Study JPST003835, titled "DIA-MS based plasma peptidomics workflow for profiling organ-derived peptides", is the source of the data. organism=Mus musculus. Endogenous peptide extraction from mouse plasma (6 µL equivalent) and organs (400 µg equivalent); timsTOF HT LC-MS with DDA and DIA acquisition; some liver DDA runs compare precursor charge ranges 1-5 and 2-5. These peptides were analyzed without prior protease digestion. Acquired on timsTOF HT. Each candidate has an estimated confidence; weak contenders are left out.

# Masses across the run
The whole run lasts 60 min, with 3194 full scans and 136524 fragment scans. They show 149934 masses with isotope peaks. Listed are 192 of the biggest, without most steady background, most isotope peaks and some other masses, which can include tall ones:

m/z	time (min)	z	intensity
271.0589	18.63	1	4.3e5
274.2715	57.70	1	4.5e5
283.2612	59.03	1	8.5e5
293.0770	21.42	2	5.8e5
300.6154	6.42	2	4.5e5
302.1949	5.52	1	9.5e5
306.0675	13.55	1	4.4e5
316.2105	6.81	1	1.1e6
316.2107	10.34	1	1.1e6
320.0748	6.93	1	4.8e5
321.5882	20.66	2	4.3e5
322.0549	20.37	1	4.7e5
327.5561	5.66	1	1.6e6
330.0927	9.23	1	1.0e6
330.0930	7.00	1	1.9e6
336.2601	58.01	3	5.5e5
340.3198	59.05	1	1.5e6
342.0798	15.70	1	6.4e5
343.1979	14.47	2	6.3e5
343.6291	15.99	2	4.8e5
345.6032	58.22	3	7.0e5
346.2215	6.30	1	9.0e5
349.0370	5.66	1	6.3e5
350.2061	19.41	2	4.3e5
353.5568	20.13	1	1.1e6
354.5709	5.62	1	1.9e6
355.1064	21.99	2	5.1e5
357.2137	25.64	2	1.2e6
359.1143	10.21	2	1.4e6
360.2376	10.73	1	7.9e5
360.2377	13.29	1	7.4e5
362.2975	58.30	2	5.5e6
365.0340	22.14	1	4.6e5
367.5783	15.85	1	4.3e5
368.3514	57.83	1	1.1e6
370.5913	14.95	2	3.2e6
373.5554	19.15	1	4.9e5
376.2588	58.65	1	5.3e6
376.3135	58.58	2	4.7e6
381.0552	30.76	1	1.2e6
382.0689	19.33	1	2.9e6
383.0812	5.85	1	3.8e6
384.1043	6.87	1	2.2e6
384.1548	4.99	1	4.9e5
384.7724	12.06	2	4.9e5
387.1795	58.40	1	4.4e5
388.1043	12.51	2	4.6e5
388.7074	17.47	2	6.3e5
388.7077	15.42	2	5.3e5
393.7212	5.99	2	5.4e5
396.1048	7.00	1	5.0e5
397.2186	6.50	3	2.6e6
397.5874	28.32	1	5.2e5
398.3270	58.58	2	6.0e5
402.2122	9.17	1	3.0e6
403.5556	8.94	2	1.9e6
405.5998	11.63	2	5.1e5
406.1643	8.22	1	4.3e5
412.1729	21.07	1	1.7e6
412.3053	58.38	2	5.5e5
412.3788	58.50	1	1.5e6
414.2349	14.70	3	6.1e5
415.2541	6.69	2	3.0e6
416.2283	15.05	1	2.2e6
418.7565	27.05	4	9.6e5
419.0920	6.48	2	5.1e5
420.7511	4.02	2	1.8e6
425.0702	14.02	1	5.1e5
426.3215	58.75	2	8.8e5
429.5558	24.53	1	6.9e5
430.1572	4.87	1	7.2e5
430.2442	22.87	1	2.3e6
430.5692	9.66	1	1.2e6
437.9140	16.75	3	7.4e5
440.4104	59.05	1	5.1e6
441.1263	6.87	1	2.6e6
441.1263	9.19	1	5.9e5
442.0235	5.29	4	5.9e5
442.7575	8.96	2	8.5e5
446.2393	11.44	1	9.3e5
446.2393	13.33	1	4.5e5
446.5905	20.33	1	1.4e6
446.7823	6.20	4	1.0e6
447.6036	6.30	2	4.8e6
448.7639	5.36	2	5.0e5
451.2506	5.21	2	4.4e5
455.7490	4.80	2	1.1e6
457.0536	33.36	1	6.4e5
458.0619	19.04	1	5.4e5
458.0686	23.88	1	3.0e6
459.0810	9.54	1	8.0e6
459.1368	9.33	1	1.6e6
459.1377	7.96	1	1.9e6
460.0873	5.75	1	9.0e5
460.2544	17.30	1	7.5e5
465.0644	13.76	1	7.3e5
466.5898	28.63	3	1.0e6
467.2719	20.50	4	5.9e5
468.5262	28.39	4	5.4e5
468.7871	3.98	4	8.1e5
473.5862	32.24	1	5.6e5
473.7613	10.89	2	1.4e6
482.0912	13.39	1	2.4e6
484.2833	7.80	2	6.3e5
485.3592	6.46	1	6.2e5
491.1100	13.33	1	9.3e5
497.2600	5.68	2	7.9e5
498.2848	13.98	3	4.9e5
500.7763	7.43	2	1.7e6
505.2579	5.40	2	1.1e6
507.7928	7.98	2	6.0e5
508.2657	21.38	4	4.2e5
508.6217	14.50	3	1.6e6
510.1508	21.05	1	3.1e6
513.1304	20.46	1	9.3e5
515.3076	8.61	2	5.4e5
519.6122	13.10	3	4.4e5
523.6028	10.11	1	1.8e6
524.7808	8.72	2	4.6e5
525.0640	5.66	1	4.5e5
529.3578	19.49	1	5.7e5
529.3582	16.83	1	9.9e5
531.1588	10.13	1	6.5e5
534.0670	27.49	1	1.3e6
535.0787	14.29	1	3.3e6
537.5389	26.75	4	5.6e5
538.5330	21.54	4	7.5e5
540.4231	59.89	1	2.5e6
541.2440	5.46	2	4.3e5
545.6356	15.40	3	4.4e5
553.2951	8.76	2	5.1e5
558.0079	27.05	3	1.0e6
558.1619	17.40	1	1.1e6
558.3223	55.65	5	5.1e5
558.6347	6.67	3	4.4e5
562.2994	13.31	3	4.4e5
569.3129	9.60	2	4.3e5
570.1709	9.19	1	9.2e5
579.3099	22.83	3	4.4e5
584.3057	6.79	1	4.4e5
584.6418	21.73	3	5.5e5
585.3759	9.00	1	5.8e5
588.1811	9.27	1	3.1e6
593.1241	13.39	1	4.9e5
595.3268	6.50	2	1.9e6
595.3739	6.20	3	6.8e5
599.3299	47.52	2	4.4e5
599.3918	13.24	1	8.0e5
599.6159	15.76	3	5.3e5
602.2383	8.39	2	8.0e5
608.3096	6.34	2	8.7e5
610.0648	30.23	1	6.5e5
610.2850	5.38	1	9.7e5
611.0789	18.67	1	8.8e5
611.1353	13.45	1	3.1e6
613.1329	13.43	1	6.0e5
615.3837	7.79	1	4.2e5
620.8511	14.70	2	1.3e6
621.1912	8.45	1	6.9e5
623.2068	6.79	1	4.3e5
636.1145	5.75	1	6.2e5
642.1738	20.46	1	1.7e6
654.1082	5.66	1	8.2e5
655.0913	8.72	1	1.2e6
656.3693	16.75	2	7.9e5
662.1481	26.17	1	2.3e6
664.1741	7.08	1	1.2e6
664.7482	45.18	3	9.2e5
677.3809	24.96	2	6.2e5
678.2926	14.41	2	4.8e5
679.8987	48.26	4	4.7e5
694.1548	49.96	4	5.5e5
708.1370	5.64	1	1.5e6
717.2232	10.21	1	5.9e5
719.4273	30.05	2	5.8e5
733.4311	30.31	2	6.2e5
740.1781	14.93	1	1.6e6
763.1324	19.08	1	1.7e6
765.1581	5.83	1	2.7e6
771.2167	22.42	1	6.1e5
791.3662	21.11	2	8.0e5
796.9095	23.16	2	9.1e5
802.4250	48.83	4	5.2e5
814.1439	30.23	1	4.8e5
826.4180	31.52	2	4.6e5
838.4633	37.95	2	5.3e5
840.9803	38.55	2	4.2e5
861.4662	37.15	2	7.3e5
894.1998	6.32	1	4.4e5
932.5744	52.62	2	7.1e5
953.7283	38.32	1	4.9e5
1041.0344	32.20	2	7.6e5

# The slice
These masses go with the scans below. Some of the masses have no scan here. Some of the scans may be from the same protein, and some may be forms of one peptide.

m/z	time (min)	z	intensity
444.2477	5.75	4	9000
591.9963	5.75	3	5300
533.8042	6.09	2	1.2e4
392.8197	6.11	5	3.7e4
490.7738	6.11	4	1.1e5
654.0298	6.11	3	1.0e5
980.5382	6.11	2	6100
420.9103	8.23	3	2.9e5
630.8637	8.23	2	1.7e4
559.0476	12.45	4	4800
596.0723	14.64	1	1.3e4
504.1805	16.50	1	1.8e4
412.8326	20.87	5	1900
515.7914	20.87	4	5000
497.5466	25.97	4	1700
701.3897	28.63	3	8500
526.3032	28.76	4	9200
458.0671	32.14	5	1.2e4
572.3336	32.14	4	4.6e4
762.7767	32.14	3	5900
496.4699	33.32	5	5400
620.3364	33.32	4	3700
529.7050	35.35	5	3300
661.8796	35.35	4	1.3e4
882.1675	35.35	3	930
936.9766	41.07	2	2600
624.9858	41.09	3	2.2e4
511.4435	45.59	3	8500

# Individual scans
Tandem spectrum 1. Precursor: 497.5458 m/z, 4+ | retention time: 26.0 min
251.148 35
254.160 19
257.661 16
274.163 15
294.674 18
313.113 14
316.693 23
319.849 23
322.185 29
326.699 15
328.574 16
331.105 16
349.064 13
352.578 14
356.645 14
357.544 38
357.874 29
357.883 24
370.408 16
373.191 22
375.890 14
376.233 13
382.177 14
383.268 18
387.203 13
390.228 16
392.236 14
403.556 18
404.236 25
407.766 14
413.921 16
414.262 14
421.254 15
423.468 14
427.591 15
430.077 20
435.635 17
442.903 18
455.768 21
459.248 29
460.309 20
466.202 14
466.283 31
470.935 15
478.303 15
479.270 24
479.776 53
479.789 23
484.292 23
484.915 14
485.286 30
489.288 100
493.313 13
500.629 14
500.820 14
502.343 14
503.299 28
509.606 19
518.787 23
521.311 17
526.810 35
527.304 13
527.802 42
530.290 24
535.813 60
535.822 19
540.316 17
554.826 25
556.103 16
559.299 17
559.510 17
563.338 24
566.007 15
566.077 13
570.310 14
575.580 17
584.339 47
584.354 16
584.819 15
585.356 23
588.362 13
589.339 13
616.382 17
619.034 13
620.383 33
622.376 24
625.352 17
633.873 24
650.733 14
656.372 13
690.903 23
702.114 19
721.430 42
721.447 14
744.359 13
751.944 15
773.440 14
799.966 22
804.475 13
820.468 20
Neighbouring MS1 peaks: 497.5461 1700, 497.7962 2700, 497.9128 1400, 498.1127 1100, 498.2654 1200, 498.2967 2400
Annotated peaks:
* 251.148 = b2
* 322.185 = b3
* 357.544 = b9 3+
* 459.248 = b4
* 460.309 = y4
* 478.303 = b8 2+
* 503.299 = int. NFKL
* 526.810 = b9-H2O 2+
* 527.304 = b9-NH3 2+
* 535.813 = b9 2+
* 570.310 = b5-NH3
* 584.339 = b10 2+
* 625.352 = y16 3+
* 633.873 = b11 2+
* 690.903 = b12 2+
* 721.430 = y6
First choice: LHAHKLRVDPVNFKLLS (firm)
Protein: Hemoglobin subunit alpha (Hba, P01942) (or a close relative)

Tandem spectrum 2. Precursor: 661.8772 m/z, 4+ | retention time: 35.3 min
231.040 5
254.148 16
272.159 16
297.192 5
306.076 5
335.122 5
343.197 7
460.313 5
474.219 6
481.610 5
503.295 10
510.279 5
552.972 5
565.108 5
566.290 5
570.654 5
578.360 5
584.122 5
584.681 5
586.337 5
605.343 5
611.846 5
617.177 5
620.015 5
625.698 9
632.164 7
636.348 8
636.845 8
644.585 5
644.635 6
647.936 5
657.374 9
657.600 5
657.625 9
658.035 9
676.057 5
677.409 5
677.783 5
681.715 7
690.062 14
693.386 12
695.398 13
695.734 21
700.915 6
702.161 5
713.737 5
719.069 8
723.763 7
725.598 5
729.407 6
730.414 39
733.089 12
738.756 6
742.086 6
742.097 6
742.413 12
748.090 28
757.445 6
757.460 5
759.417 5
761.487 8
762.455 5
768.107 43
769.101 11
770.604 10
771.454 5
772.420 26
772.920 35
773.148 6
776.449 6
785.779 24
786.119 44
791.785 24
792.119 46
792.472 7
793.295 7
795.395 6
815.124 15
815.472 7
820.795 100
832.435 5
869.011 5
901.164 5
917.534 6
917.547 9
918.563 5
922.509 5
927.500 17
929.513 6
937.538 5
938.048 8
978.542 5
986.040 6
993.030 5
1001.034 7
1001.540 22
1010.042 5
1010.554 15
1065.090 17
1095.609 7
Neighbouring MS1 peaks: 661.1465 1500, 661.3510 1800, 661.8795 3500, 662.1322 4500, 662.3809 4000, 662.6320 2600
Annotated peaks:
* 254.148 = b3-H2O
* 272.159 = b3
* 343.197 = b4
* 460.313 = y4
* 503.295 = int. NFKL
* 586.337 = int. PVNFK
* 657.374 = parent-H2O 4+
* 657.625 = parent-NH3 4+
* 700.915 = y12 2+
* 730.414 = y19 3+
* 757.445 = b14 2+
* 768.107 = y20 3+
* 791.785 = y21 3+
* 792.119 = y21 3+ iso1
* 820.795 = y22 3+
* 869.011 = y15 2+
* 917.547 = y8
* 937.538 = y16 2+
* 938.048 = y16 2+ iso1
* 1010.554 = b19-H2O 2+
First choice: ALSALSDLHAHKLRVDPVNFKLLS (good)
Protein: Hemoglobin subunit alpha (Hba, P01942) (or a close relative)

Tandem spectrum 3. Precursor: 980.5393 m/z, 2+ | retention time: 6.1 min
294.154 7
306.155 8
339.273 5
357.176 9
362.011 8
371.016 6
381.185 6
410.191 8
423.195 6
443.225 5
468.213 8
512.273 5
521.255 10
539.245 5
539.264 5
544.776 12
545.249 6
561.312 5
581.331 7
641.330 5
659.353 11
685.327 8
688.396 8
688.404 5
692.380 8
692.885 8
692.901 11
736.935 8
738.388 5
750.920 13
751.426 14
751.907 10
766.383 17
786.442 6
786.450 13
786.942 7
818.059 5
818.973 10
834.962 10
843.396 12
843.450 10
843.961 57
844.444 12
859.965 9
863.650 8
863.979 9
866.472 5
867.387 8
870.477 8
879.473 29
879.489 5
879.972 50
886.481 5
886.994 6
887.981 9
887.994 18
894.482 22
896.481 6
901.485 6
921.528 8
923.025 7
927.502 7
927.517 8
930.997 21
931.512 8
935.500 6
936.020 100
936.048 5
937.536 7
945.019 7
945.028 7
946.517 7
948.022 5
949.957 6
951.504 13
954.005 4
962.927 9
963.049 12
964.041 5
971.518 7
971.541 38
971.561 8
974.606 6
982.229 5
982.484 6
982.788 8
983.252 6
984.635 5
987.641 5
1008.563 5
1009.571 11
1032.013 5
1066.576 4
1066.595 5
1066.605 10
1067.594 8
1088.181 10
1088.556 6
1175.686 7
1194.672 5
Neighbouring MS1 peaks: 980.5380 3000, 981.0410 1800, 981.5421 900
Annotated peaks:
* 306.155 = b3-H2O
* 357.176 = int. VADA
* 381.185 = b4
* 468.213 = b5
* 521.255 = b6-H2O
* 539.264 = b6
* 544.776 = b11 2+
* 692.380 = b14-H2O 2+
* 692.885 = b14-NH3 2+
* 738.388 = a8
* 750.920 = b15 2+
* 751.426 = b15 2+ iso1
* 766.383 = b8
* 786.442 = b16 2+
* 786.942 = b16 2+ iso1
* 818.973 = y17 2+
* 834.962 = b17-H2O 2+
* 843.961 = b17 2+
* 870.477 = b18-H2O 2+
* 879.473 = b18 2+
* 879.972 = b18 2+ iso1
* 894.482 = b9
* 927.502 = b19-NH3 2+
* 930.997 = y19 2+
* 936.020 = b19 2+
* 951.504 = b10
* 971.541 = parent-H2O 2+
* 1009.571 = y10
* 1066.605 = y11
* 1088.556 = b11
* 1194.672 = y12
First choice: VSHGSAQVKGHGKKVADALA (firm)
Protein: Hemoglobin subunit alpha (Hba, P01942) (or a close relative)

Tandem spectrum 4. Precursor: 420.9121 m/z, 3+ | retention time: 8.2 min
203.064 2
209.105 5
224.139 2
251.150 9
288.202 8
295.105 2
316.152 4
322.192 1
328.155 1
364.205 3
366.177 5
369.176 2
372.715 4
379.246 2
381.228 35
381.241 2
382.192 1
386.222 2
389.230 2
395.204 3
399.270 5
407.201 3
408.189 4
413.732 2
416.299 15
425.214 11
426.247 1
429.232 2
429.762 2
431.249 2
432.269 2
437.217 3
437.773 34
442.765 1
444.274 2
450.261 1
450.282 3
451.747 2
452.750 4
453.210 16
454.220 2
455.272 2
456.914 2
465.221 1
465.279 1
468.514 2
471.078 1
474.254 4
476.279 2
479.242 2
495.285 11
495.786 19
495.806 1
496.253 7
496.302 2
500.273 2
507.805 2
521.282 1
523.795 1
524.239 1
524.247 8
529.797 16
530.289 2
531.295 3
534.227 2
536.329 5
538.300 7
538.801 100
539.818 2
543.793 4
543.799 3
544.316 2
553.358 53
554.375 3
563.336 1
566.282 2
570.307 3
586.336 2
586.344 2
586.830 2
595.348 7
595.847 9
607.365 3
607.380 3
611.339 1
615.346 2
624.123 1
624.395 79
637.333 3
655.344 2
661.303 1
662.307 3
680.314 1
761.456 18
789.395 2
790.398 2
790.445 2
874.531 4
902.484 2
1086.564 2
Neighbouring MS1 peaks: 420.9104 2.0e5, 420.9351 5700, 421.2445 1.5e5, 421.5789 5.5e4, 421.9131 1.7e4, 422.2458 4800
Annotated peaks:
* 209.105 = int. HA
* 251.150 = int. LH
* 288.202 = y2
* 316.152 = int. LSD
* 366.177 = int. DLH
* 369.176 = b4-H2O
* 372.715 = y6-NH3 2+
* 379.246 = int. HKL
* 381.228 = y6 2+
* 399.270 = y3-NH3
* 416.299 = y3
* 429.232 = int. LSDL
* 437.217 = int. DLHA
* 437.773 = y7 2+
* 450.282 = int. AHKL
* 453.210 = int. SDLH
* 495.285 = y8 2+
* 500.273 = b5
* 529.797 = y9-H2O 2+
* 530.289 = y9-NH3 2+
* 536.329 = y4-NH3
* 538.801 = y9 2+
* 543.799 = b10 2+
* 553.358 = y4
* 586.336 = y10-H2O 2+
* 586.830 = y10-NH3 2+
* 595.348 = y10 2+
* 595.847 = y10 2+ iso1
* 607.365 = y5-NH3
* 624.395 = y5
* 637.333 = b6
* 761.456 = y6
* 874.531 = y7
First choice: ALSDLHAHKLR (firm)
Protein: Hemoglobin subunit alpha (Hba, P01942) (or a close relative)

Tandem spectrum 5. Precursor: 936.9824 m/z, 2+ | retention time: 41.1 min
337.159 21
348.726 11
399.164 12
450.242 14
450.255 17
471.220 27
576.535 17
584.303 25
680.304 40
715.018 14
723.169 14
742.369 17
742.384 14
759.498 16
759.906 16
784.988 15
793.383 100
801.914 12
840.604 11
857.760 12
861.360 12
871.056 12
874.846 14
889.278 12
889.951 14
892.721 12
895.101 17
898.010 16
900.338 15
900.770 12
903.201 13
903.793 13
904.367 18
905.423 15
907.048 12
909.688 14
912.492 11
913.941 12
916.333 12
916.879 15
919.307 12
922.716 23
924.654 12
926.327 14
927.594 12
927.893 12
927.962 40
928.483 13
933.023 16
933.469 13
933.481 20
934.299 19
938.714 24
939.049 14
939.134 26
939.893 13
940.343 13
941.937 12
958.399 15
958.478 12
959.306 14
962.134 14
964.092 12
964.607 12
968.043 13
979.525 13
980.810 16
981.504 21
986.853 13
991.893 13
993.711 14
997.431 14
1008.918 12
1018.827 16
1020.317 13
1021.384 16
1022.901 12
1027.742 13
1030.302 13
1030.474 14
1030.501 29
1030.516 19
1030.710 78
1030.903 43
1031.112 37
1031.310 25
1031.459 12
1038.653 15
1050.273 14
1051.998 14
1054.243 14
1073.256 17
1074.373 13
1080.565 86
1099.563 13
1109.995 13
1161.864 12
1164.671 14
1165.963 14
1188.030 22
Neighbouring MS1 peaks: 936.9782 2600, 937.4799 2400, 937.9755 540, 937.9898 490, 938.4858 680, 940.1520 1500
Annotated peaks:
* 337.159 = b4
* 450.242 = b5
* 471.220 = y4
* 584.303 = y5
* 680.304 = b7
* 742.369 = y7
* 759.906 = y15-H2O 2+
* 793.383 = b8
* 927.962 = parent-H2O 2+
* 1080.565 = y11
First choice: AAGHLDDLPGALSALSDLH (good)
Protein: Hemoglobin subunit alpha (Hba, P01942) (or a close relative)

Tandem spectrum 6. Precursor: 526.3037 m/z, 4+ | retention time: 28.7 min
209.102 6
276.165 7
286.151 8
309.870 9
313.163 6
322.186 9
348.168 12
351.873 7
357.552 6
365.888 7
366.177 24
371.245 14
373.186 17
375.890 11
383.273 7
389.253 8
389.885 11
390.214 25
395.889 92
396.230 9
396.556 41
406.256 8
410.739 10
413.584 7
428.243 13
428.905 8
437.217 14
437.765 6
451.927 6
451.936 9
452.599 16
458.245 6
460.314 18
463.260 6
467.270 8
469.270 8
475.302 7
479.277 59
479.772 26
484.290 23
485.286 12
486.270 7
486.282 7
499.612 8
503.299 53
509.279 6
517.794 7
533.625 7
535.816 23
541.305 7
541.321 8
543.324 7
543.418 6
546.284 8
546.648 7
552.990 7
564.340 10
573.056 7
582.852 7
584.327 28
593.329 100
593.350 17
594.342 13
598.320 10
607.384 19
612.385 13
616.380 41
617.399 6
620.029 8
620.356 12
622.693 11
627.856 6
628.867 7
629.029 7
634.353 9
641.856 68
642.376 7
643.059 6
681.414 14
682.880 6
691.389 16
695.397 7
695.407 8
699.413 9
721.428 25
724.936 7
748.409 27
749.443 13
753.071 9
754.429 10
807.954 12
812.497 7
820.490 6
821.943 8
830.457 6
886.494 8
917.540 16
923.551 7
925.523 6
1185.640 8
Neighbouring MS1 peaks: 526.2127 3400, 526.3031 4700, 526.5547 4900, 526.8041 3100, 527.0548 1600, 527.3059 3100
Against scan 1, this peptide measures about 115.03 Da heavier. Recurring here: that scan's y4 and y6. Shifted by that mass, divided by the ion's charge: that scan's b2 to 366.177 (b3 here), b3 to 437.217 (b4 here), b8 2+ to 535.816 (b9 2+ here), b9 2+ to 593.329 (b10 2+ here), b9 3+ to 395.889 (b10 3+ here).
Annotated peaks:
* 322.186 = int. LHA
* 348.168 = b3-H2O
* 357.552 = b9 3+
* 366.177 = b3
* 389.253 = int. FKL
* 390.214 = int. NFK
* 395.889 = b10 3+
* 428.243 = b11 3+
* 437.217 = b4
* 460.314 = y4
* 484.290 = int. LRVD
* 486.282 = b8 2+
* 503.299 = int. NFKL
* 535.816 = b9 2+
* 584.327 = b10-H2O 2+
* 593.329 = b10 2+
* 607.384 = y5
* 641.856 = b11 2+
* 682.880 = b12-NH3 2+
* 691.389 = b12 2+
* 721.428 = y6
* 748.409 = b13 2+
* 820.490 = y7
* 821.943 = b14 2+
* 917.540 = y8
* 1185.640 = b10
First choice: DLHAHKLRVDPVNFKLLS (firm)
Protein: Hemoglobin subunit alpha (Hba, P01942) (or a close relative)

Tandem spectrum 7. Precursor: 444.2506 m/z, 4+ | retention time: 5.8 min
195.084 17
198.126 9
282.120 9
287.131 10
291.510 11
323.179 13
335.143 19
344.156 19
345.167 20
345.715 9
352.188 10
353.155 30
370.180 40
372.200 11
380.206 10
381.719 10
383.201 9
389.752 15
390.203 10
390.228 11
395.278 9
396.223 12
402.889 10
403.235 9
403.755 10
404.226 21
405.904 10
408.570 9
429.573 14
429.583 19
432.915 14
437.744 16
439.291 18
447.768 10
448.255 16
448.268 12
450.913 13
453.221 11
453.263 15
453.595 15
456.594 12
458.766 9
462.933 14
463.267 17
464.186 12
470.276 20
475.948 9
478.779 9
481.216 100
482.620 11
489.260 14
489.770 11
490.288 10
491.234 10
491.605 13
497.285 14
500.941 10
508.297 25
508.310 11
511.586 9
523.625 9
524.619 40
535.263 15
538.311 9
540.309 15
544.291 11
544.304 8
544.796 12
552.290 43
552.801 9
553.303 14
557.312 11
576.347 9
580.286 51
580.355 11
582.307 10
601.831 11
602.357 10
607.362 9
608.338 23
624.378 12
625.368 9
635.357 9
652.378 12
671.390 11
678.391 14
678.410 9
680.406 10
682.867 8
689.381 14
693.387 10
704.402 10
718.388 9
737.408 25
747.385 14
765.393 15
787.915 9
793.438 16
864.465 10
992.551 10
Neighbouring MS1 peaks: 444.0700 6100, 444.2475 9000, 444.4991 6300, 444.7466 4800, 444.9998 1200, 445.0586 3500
Against scan 3, this peptide measures about 186.09 Da lighter. Shifted by that mass, divided by the ion's charge: that scan's b5 to 282.120 (b3 here), b8 to 580.286 (b6 here), b16 2+ to 693.387 (b14 2+ here).
Annotated peaks:
* 195.084 = b2
* 282.120 = b3
* 291.510 = y9 3+
* 323.179 = int. KGH
* 335.143 = b4-H2O
* 344.156 = int. GSAQ
* 353.155 = b4
* 380.206 = int. KGHG
* 383.201 = b8 2+
* 453.221 = a5
* 464.186 = b5-NH3
* 481.216 = b5
* 500.941 = b15 3+
* 524.619 = b16 3+
* 544.291 = b11 2+
* 544.796 = b11 2+ iso1
* 552.290 = a6
* 580.286 = b6
* 608.338 = b12 2+
* 693.387 = b14 2+
* 737.408 = a8
* 747.385 = b8-H2O
* 765.393 = b8
* 992.551 = y10-NH3
First choice: HGSAQVKGHGKKVADALA (firm)
Protein: Hemoglobin subunit alpha (Hba, P01942) (or a close relative)

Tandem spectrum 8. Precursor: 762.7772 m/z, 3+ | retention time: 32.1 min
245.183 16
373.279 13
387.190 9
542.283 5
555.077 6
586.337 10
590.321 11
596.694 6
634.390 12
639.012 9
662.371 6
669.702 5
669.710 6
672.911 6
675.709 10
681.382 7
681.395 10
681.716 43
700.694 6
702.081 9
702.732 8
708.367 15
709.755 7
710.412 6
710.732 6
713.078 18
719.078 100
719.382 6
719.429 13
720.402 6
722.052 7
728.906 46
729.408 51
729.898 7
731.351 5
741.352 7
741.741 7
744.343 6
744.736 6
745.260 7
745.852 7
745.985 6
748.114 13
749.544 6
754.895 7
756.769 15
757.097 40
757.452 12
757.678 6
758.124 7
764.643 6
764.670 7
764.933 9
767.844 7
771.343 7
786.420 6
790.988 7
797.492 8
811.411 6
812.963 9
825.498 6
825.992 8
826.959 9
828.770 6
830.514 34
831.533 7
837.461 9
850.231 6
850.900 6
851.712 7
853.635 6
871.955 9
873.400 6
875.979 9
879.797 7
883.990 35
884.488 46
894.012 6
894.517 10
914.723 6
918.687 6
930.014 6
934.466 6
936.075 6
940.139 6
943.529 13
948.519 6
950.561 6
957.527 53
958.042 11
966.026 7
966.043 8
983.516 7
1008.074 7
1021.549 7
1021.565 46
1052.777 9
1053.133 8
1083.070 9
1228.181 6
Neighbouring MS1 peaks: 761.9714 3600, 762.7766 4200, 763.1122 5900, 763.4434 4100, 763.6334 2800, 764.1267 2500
Relative to scan 4, this peptide measures about 1025.60 Da heavier. Shifted by that mass, divided by the ion's charge: that scan's y6 2+ to 894.012 (y15 2+ here), y7 2+ to 950.561 (y16 2+ here), y8 2+ to 1008.074 (y17 2+ here).
Annotated peaks:
* 245.183 = y2
* 373.279 = y3
* 387.190 = b4
* 586.337 = int. PVNFK
* 634.390 = y5
* 708.367 = b7
* 720.402 = b13-NH3 2+
* 728.906 = b13 2+
* 729.408 = b13 2+ iso1
* 756.769 = parent-H2O 3+
* 757.097 = parent-NH3 3+
* 825.498 = y14 2+
* 825.992 = y14 2+ iso1
* 826.959 = b15 2+
* 830.514 = y7
* 883.990 = b16 2+
* 884.488 = b16 2+ iso1
* 894.012 = y15 2+
* 894.517 = y15 2+ iso1
* 948.519 = b17-H2O 2+
* 950.561 = y16 2+
* 957.527 = b17 2+
* 1008.074 = y17 2+
* 1021.565 = b18 2+
First choice: ALSDLHAHKLRVDPVNFKLL (firm)
Protein: Hemoglobin subunit alpha (Hba, P01942) (or a close relative)

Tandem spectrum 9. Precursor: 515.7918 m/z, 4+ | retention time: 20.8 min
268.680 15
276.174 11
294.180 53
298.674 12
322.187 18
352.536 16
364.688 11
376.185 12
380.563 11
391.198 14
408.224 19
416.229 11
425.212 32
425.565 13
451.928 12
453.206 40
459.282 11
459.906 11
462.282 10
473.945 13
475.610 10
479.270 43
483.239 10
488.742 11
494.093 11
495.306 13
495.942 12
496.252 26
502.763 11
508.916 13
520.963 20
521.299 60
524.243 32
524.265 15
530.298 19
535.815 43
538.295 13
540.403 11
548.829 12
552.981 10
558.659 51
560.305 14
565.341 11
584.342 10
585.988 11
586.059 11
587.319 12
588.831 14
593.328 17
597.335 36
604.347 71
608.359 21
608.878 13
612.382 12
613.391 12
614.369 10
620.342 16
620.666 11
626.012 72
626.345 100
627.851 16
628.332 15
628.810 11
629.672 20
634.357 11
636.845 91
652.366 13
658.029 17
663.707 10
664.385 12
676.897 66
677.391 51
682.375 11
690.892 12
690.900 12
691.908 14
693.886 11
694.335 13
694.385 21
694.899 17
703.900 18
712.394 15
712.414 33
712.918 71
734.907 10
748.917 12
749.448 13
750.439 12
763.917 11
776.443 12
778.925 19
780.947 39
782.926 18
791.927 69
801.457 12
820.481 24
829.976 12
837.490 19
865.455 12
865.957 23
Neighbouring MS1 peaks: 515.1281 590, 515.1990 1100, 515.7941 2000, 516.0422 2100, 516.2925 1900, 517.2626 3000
Compared with scan 8, the neutral mass is about 226.17 Da lighter. Shifted by that mass, divided by the ion's charge: scan 8's y5 to 408.224 (y3 here), y7 to 604.347 (y5 here), y14 2+ to 712.414 (y12 2+ here), y16 2+ to 837.490 (y14 2+ here).
Annotated peaks:
* 276.174 = y2-H2O
* 294.180 = y2
* 322.187 = int. LHA
* 391.198 = y3-NH3
* 408.224 = y3
* 520.963 = y13 3+
* 558.659 = y14 3+
* 587.319 = y5-NH3
* 604.347 = y5
* 608.359 = y10 2+
* 626.012 = y16 3+
* 626.345 = y16 3+ iso1
* 663.707 = y17 3+
* 676.897 = y11 2+
* 703.900 = y12-NH3 2+
* 712.414 = y12 2+
* 780.947 = y13 2+
* 837.490 = y14 2+
First choice: ALSDLHAHKLRVDPVNFK (firm)
Protein: Hemoglobin subunit alpha (Hba, P01942) (or a close relative)

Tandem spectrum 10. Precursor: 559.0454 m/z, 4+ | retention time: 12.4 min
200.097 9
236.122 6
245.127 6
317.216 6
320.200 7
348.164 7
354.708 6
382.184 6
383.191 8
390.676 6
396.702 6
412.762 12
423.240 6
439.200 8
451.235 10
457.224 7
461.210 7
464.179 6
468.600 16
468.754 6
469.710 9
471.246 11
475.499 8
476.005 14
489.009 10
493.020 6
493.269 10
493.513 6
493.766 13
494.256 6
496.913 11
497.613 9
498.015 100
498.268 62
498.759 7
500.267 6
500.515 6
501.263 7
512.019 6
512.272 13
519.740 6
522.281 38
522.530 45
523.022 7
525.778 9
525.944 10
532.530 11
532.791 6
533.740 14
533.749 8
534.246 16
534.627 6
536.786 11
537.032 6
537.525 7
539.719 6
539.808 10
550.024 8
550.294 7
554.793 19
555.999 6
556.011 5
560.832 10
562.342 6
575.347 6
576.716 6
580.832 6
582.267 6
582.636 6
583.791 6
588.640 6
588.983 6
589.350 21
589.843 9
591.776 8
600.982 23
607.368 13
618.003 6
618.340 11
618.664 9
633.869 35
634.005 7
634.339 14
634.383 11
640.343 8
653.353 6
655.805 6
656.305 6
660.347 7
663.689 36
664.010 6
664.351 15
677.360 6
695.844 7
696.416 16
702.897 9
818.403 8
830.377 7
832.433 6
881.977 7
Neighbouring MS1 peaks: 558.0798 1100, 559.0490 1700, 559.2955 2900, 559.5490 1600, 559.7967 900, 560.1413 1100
Annotated peaks:
* 245.127 = b2
* 317.216 = y3
* 320.200 = y6 2+
* 382.184 = b3
* 412.762 = y8 2+
* 468.600 = y14 3+
* 497.613 = y15 3+
* 498.015 = y19 4+
* 498.268 = y19 4+ iso1
* 522.281 = y20 4+
* 522.530 = y20 4+ iso1
* 554.793 = parent-NH3 4+
* 591.776 = b11 2+
* 618.003 = y18 3+
* 618.340 = y18 3+ iso1
* 633.869 = y13 2+
* 655.805 = b12 2+
* 656.305 = b12 2+ iso1
* 663.689 = y19 3+
* 696.416 = y7
* 830.377 = b7
First choice: FPHFDVSHGSAQVKGHGKKVA (firm)
Protein: Hemoglobin subunit alpha (Hba, P01942) (or a close relative)

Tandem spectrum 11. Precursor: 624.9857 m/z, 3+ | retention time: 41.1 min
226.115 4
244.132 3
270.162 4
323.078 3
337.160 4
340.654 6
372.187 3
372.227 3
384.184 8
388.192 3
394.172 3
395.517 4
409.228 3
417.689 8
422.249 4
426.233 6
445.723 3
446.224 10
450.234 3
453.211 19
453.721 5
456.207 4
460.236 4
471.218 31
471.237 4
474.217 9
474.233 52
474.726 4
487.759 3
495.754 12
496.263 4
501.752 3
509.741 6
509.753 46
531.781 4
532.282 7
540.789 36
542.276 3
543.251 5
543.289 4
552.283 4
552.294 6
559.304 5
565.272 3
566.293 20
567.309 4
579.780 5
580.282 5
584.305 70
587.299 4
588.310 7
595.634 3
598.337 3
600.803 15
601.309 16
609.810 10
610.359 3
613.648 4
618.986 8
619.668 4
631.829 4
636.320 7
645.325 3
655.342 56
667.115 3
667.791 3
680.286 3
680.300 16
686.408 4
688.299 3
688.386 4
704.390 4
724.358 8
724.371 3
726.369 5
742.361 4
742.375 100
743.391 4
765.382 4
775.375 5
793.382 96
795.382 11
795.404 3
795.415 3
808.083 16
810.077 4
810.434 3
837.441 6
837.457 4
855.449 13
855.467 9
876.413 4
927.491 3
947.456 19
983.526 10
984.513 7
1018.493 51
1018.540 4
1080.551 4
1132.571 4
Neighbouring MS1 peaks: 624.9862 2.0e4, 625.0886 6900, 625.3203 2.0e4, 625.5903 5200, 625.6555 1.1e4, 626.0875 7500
The same neutral mass as scan 5, in a different charge state and at about the same time. Recurring here: scan 5's b4, b7, b8, y4, y5 and y7.
Annotated peaks:
* 337.160 = b4
* 340.654 = b7 2+
* 384.184 = y3
* 388.192 = b8-H2O 2+
* 426.233 = int. PGALS
* 445.723 = b9 2+
* 453.211 = y4-H2O
* 471.218 = y4
* 474.233 = b10 2+
* 509.753 = b11 2+
* 531.781 = y11-H2O 2+
* 540.789 = y11 2+
* 565.272 = b6
* 566.293 = b12 2+
* 584.305 = y5
* 600.803 = b13-H2O 2+
* 601.309 = y18 3+
* 609.810 = b13 2+
* 618.986 = parent-H2O 3+
* 636.320 = b14-H2O 2+
* 645.325 = b14 2+
* 655.342 = y6
* 680.300 = b7
* 724.358 = y7-H2O
* 742.375 = y7
* 775.375 = b8-H2O
* 793.382 = b8
* 837.441 = y16 2+
* 855.449 = y8
* 947.456 = b10
* 983.526 = y10
* 1018.493 = b11
First choice: AAGHLDDLPGALSALSDLH (firm)
Protein: Hemoglobin subunit alpha (Hba, P01942) (or a close relative)

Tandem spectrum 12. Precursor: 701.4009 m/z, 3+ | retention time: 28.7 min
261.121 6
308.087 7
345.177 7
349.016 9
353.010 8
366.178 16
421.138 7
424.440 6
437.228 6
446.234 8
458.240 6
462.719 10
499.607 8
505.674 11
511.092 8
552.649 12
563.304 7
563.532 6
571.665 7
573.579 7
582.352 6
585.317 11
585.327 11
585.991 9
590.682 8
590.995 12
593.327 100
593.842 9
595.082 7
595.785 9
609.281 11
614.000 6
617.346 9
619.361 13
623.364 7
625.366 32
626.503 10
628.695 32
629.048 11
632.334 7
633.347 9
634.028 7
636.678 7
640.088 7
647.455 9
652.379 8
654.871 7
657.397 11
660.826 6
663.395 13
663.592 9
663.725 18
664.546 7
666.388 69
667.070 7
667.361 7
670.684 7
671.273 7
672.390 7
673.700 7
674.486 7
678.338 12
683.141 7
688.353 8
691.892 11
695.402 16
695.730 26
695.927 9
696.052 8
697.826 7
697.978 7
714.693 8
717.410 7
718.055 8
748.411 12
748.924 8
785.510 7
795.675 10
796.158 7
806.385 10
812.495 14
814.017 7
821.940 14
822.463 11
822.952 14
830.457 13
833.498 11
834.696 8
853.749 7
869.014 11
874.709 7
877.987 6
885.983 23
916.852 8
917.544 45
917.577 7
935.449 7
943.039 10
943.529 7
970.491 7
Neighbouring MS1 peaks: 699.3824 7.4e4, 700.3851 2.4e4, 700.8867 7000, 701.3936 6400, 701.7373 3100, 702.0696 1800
The same neutral mass as scan 6, at another charge and at about the same time. Recurring here: scan 6's b3, b10 2+, b13 2+, b14 2+ and y8.
Annotated peaks:
* 366.178 = b3
* 458.240 = int. PVNF
* 593.327 = b10 2+
* 625.366 = y16 3+
* 633.347 = b11-NH3 2+
* 695.402 = parent-H2O 3+
* 695.730 = parent-NH3 3+
* 748.411 = b13 2+
* 821.940 = b14 2+
* 833.498 = y14 2+
* 869.014 = y15 2+
* 885.983 = b15 2+
* 917.544 = y8
First choice: DLHAHKLRVDPVNFKLLS (good)
Protein: Hemoglobin subunit alpha (Hba, P01942) (or a close relative)

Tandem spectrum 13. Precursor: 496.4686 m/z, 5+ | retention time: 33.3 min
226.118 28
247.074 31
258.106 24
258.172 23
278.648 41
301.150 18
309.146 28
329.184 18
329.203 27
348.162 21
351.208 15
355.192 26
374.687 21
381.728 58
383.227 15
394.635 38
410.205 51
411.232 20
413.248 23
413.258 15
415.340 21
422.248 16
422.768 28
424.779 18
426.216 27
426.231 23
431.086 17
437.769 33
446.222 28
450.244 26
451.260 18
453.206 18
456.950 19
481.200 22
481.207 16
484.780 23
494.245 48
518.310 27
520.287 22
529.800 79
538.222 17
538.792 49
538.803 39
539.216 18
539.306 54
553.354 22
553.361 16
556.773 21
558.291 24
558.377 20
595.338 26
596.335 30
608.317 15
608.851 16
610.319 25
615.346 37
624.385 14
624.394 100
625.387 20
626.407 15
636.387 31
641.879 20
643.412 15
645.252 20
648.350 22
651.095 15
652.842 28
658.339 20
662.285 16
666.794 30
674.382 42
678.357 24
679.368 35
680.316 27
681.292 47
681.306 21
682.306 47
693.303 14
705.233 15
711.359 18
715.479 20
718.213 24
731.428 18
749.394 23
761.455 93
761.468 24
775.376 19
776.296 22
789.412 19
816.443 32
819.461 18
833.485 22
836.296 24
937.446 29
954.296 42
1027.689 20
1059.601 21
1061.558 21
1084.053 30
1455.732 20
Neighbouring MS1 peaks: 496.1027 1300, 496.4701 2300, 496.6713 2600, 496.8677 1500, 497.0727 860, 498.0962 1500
Relative to scan 4, the neutral mass is about 1217.59 Da heavier. Recurring here: that scan's y4, y5, y6, y7 2+, y9 2+ and y10 2+.
Annotated peaks:
* 422.248 = a5
* 437.769 = y7 2+
* 450.244 = b5
* 529.800 = y9-H2O 2+
* 538.803 = y9 2+
* 553.354 = y4
* 595.338 = y10 2+
* 624.394 = y5
* 662.285 = b7-H2O
* 674.382 = y12 2+
* 761.455 = y6
* 775.376 = b8-H2O
First choice: AAGHLDDLPGALSALSDLHAHKLR (good)
Protein: Hemoglobin subunit alpha (Hba, P01942) (or a close relative)

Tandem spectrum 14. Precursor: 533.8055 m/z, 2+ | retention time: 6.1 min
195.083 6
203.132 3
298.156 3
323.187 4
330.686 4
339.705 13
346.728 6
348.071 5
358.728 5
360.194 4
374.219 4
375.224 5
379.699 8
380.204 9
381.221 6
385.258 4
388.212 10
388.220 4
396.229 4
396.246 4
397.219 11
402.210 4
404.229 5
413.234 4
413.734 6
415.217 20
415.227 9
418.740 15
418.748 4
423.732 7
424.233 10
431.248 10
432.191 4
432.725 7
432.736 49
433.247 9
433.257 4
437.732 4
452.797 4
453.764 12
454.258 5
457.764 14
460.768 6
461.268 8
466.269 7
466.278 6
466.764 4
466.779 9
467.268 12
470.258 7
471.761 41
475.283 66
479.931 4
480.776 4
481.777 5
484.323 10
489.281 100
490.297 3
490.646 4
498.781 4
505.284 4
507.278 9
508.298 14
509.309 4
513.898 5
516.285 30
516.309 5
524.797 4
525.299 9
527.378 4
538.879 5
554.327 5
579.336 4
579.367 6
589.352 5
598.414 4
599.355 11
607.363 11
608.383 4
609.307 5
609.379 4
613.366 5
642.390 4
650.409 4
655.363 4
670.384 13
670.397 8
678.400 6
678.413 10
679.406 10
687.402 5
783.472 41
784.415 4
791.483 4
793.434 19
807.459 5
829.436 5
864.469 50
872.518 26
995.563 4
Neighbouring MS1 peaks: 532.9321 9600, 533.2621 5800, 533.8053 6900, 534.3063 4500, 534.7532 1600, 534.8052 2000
Compared with scan 3, this peptide measures about 893.47 Da lighter. Moved by the same mass, divided by the ion's charge: that scan's b16 2+ to 339.705 (b7 2+ here), b17 2+ to 397.219 (b8 2+ here), b18 2+ to 432.736 (b9 2+ here), b19 2+ to 489.281 (b10 2+ here).
Annotated peaks:
* 339.705 = b7 2+
* 380.204 = b4
* 388.212 = b8-H2O 2+
* 397.219 = b8 2+
* 423.732 = b9-H2O 2+
* 432.736 = b9 2+
* 489.281 = b10 2+
* 508.298 = b5
* 524.797 = parent-H2O 2+
* 579.367 = a6
* 589.352 = b6-H2O
* 607.363 = b6
* 650.409 = a7
* 678.400 = b7
* 687.402 = y7
* 793.434 = b8
* 864.469 = b9
* 872.518 = y9
First choice: GHGKKVADALA (firm)
Protein: Hemoglobin subunit alpha (Hba, P01942) (or a close relative)

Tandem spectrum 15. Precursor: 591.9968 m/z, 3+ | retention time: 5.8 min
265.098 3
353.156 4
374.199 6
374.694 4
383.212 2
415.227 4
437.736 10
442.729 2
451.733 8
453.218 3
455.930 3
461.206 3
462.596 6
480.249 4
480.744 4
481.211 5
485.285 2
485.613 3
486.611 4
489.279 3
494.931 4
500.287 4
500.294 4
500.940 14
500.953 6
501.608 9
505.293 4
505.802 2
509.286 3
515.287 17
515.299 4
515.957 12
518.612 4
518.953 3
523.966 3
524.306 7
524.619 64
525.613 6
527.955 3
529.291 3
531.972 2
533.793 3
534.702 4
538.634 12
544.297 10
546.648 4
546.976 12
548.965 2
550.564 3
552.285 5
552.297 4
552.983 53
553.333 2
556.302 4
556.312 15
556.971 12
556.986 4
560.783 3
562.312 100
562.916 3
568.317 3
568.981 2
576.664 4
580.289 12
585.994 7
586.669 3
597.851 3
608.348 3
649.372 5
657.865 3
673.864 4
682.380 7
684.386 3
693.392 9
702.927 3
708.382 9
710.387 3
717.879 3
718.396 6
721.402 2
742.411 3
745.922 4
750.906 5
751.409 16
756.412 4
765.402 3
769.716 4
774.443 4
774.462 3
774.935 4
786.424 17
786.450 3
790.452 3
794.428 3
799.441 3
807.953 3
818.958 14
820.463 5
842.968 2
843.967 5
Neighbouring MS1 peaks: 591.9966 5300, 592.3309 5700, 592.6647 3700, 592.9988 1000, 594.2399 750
Same neutral mass as scan 7, in a different charge state and at about the same time. Shared peaks include scan 7's b4, b5, b6, b8, b11 2+, b12 2+ and b14 2+.
Annotated peaks:
* 353.156 = b4
* 374.199 = b8-H2O 2+
* 374.694 = b8-NH3 2+
* 442.729 = b9-H2O 2+
* 451.733 = b9 2+
* 453.218 = a5
* 480.249 = b10 2+
* 481.211 = b5
* 505.293 = y10 2+
* 544.297 = b11 2+
* 552.285 = a6
* 580.289 = b6
* 585.994 = parent-H2O 3+
* 597.851 = y12 2+
* 608.348 = b12 2+
* 657.865 = b13 2+
* 684.386 = b14-H2O 2+
* 693.392 = b14 2+
* 708.382 = b7
* 750.906 = b15 2+
* 765.402 = b8
* 786.424 = b16 2+
* 790.452 = y16 2+
* 818.958 = y17 2+
* 842.968 = b17 2+
First choice: HGSAQVKGHGKKVADALA (firm)
Protein: Hemoglobin subunit alpha (Hba, P01942) (or a close relative)

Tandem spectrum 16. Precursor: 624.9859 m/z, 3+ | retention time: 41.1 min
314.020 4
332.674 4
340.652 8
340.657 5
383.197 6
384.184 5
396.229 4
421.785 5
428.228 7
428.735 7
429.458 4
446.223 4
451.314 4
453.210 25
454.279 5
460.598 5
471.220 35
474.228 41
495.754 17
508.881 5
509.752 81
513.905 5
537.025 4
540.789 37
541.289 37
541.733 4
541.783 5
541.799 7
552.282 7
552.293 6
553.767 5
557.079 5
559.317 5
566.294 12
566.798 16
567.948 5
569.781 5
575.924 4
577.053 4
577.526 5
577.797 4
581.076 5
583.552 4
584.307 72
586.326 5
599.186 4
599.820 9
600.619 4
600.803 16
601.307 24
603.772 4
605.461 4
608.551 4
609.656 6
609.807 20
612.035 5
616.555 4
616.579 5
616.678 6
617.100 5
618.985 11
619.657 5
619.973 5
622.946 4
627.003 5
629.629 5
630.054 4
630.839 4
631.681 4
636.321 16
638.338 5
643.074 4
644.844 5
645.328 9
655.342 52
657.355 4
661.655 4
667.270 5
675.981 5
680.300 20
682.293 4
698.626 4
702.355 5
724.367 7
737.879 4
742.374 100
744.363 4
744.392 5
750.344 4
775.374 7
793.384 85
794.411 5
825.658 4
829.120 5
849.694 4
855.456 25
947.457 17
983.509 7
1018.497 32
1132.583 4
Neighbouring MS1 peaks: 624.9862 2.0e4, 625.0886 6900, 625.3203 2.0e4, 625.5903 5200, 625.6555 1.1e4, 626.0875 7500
Same precursor as scan 11 and at about the same time. Recurring here: scan 11's y4, y5, y6, y7, y8, y10, y11 2+ and y18 3+.
Annotated peaks:
* 340.652 = b7 2+
* 384.184 = y3
* 428.228 = y8 2+
* 453.210 = y4-H2O
* 471.220 = y4
* 474.228 = b10 2+
* 509.752 = b11 2+
* 540.789 = y11 2+
* 541.289 = y11 2+ iso1
* 566.294 = b12 2+
* 566.798 = b12 2+ iso1
* 584.307 = y5
* 600.803 = b13-H2O 2+
* 601.307 = y18 3+
* 609.807 = b13 2+
* 618.985 = parent-H2O 3+
* 636.321 = b14-H2O 2+
* 645.328 = b14 2+
* 655.342 = y6
* 680.300 = b7
* 724.367 = y7-H2O
* 742.374 = y7
* 775.374 = b8-H2O
* 793.384 = b8
* 855.456 = y8
* 947.457 = b10
* 983.509 = y10
* 1018.497 = b11
First choice: AAGHLDDLPGALSALSDLH (firm)
Protein: Hemoglobin subunit alpha (Hba, P01942) (or a close relative)

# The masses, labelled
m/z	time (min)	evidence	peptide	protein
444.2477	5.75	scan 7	HGSAQVKGHGKKVADALA	Hba (or a close relative)
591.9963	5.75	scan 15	HGSAQVKGHGKKVADALA	Hba (or a close relative)
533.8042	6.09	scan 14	GHGKKVADALA	Hba (or a close relative)
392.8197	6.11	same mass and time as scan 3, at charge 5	VSHGSAQVKGHGKKVADALA	Hba (or a close relative)
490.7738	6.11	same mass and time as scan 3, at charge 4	VSHGSAQVKGHGKKVADALA	Hba (or a close relative)
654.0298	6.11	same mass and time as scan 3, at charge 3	VSHGSAQVKGHGKKVADALA	Hba (or a close relative)
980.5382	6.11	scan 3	VSHGSAQVKGHGKKVADALA	Hba (or a close relative)
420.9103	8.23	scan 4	ALSDLHAHKLR	Hba (or a close relative)
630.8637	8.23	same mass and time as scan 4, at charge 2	ALSDLHAHKLR	Hba (or a close relative)
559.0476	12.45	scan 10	FPHFDVSHGSAQVKGHGKKVA	Hba (or a close relative)
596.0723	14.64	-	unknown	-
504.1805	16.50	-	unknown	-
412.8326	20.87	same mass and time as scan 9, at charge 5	ALSDLHAHKLRVDPVNFK	Hba (or a close relative)
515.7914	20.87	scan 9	ALSDLHAHKLRVDPVNFK	Hba (or a close relative)
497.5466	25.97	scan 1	LHAHKLRVDPVNFKLLS	Hba (or a close relative)
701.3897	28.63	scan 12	DLHAHKLRVDPVNFKLLS	Hba (or a close relative)
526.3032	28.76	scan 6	DLHAHKLRVDPVNFKLLS	Hba (or a close relative)
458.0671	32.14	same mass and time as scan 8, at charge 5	ALSDLHAHKLRVDPVNFKLL	Hba (or a close relative)
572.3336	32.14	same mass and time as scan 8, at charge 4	ALSDLHAHKLRVDPVNFKLL	Hba (or a close relative)
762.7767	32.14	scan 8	ALSDLHAHKLRVDPVNFKLL	Hba (or a close relative)
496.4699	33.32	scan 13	AAGHLDDLPGALSALSDLHAHKLR	Hba (or a close relative)
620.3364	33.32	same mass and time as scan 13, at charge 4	AAGHLDDLPGALSALSDLHAHKLR	Hba (or a close relative)
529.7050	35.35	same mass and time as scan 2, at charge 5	ALSALSDLHAHKLRVDPVNFKLLS	Hba (or a close relative)
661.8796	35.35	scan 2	ALSALSDLHAHKLRVDPVNFKLLS	Hba (or a close relative)
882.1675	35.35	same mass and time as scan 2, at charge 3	ALSALSDLHAHKLRVDPVNFKLLS	Hba (or a close relative)
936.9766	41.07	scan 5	AAGHLDDLPGALSALSDLH	Hba (or a close relative)
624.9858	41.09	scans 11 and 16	AAGHLDDLPGALSALSDLH	Hba (or a close relative)
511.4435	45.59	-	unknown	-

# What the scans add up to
- Scans 1, 2, 3, 4, 5, 6, 7, 8, 9, 10, 11, 12, 13, 14, 15 and 16: 12 peptides of Hemoglobin subunit alpha (Hba, P01942). These scans cover residues 44-68 and 70-103 of its 142 residues.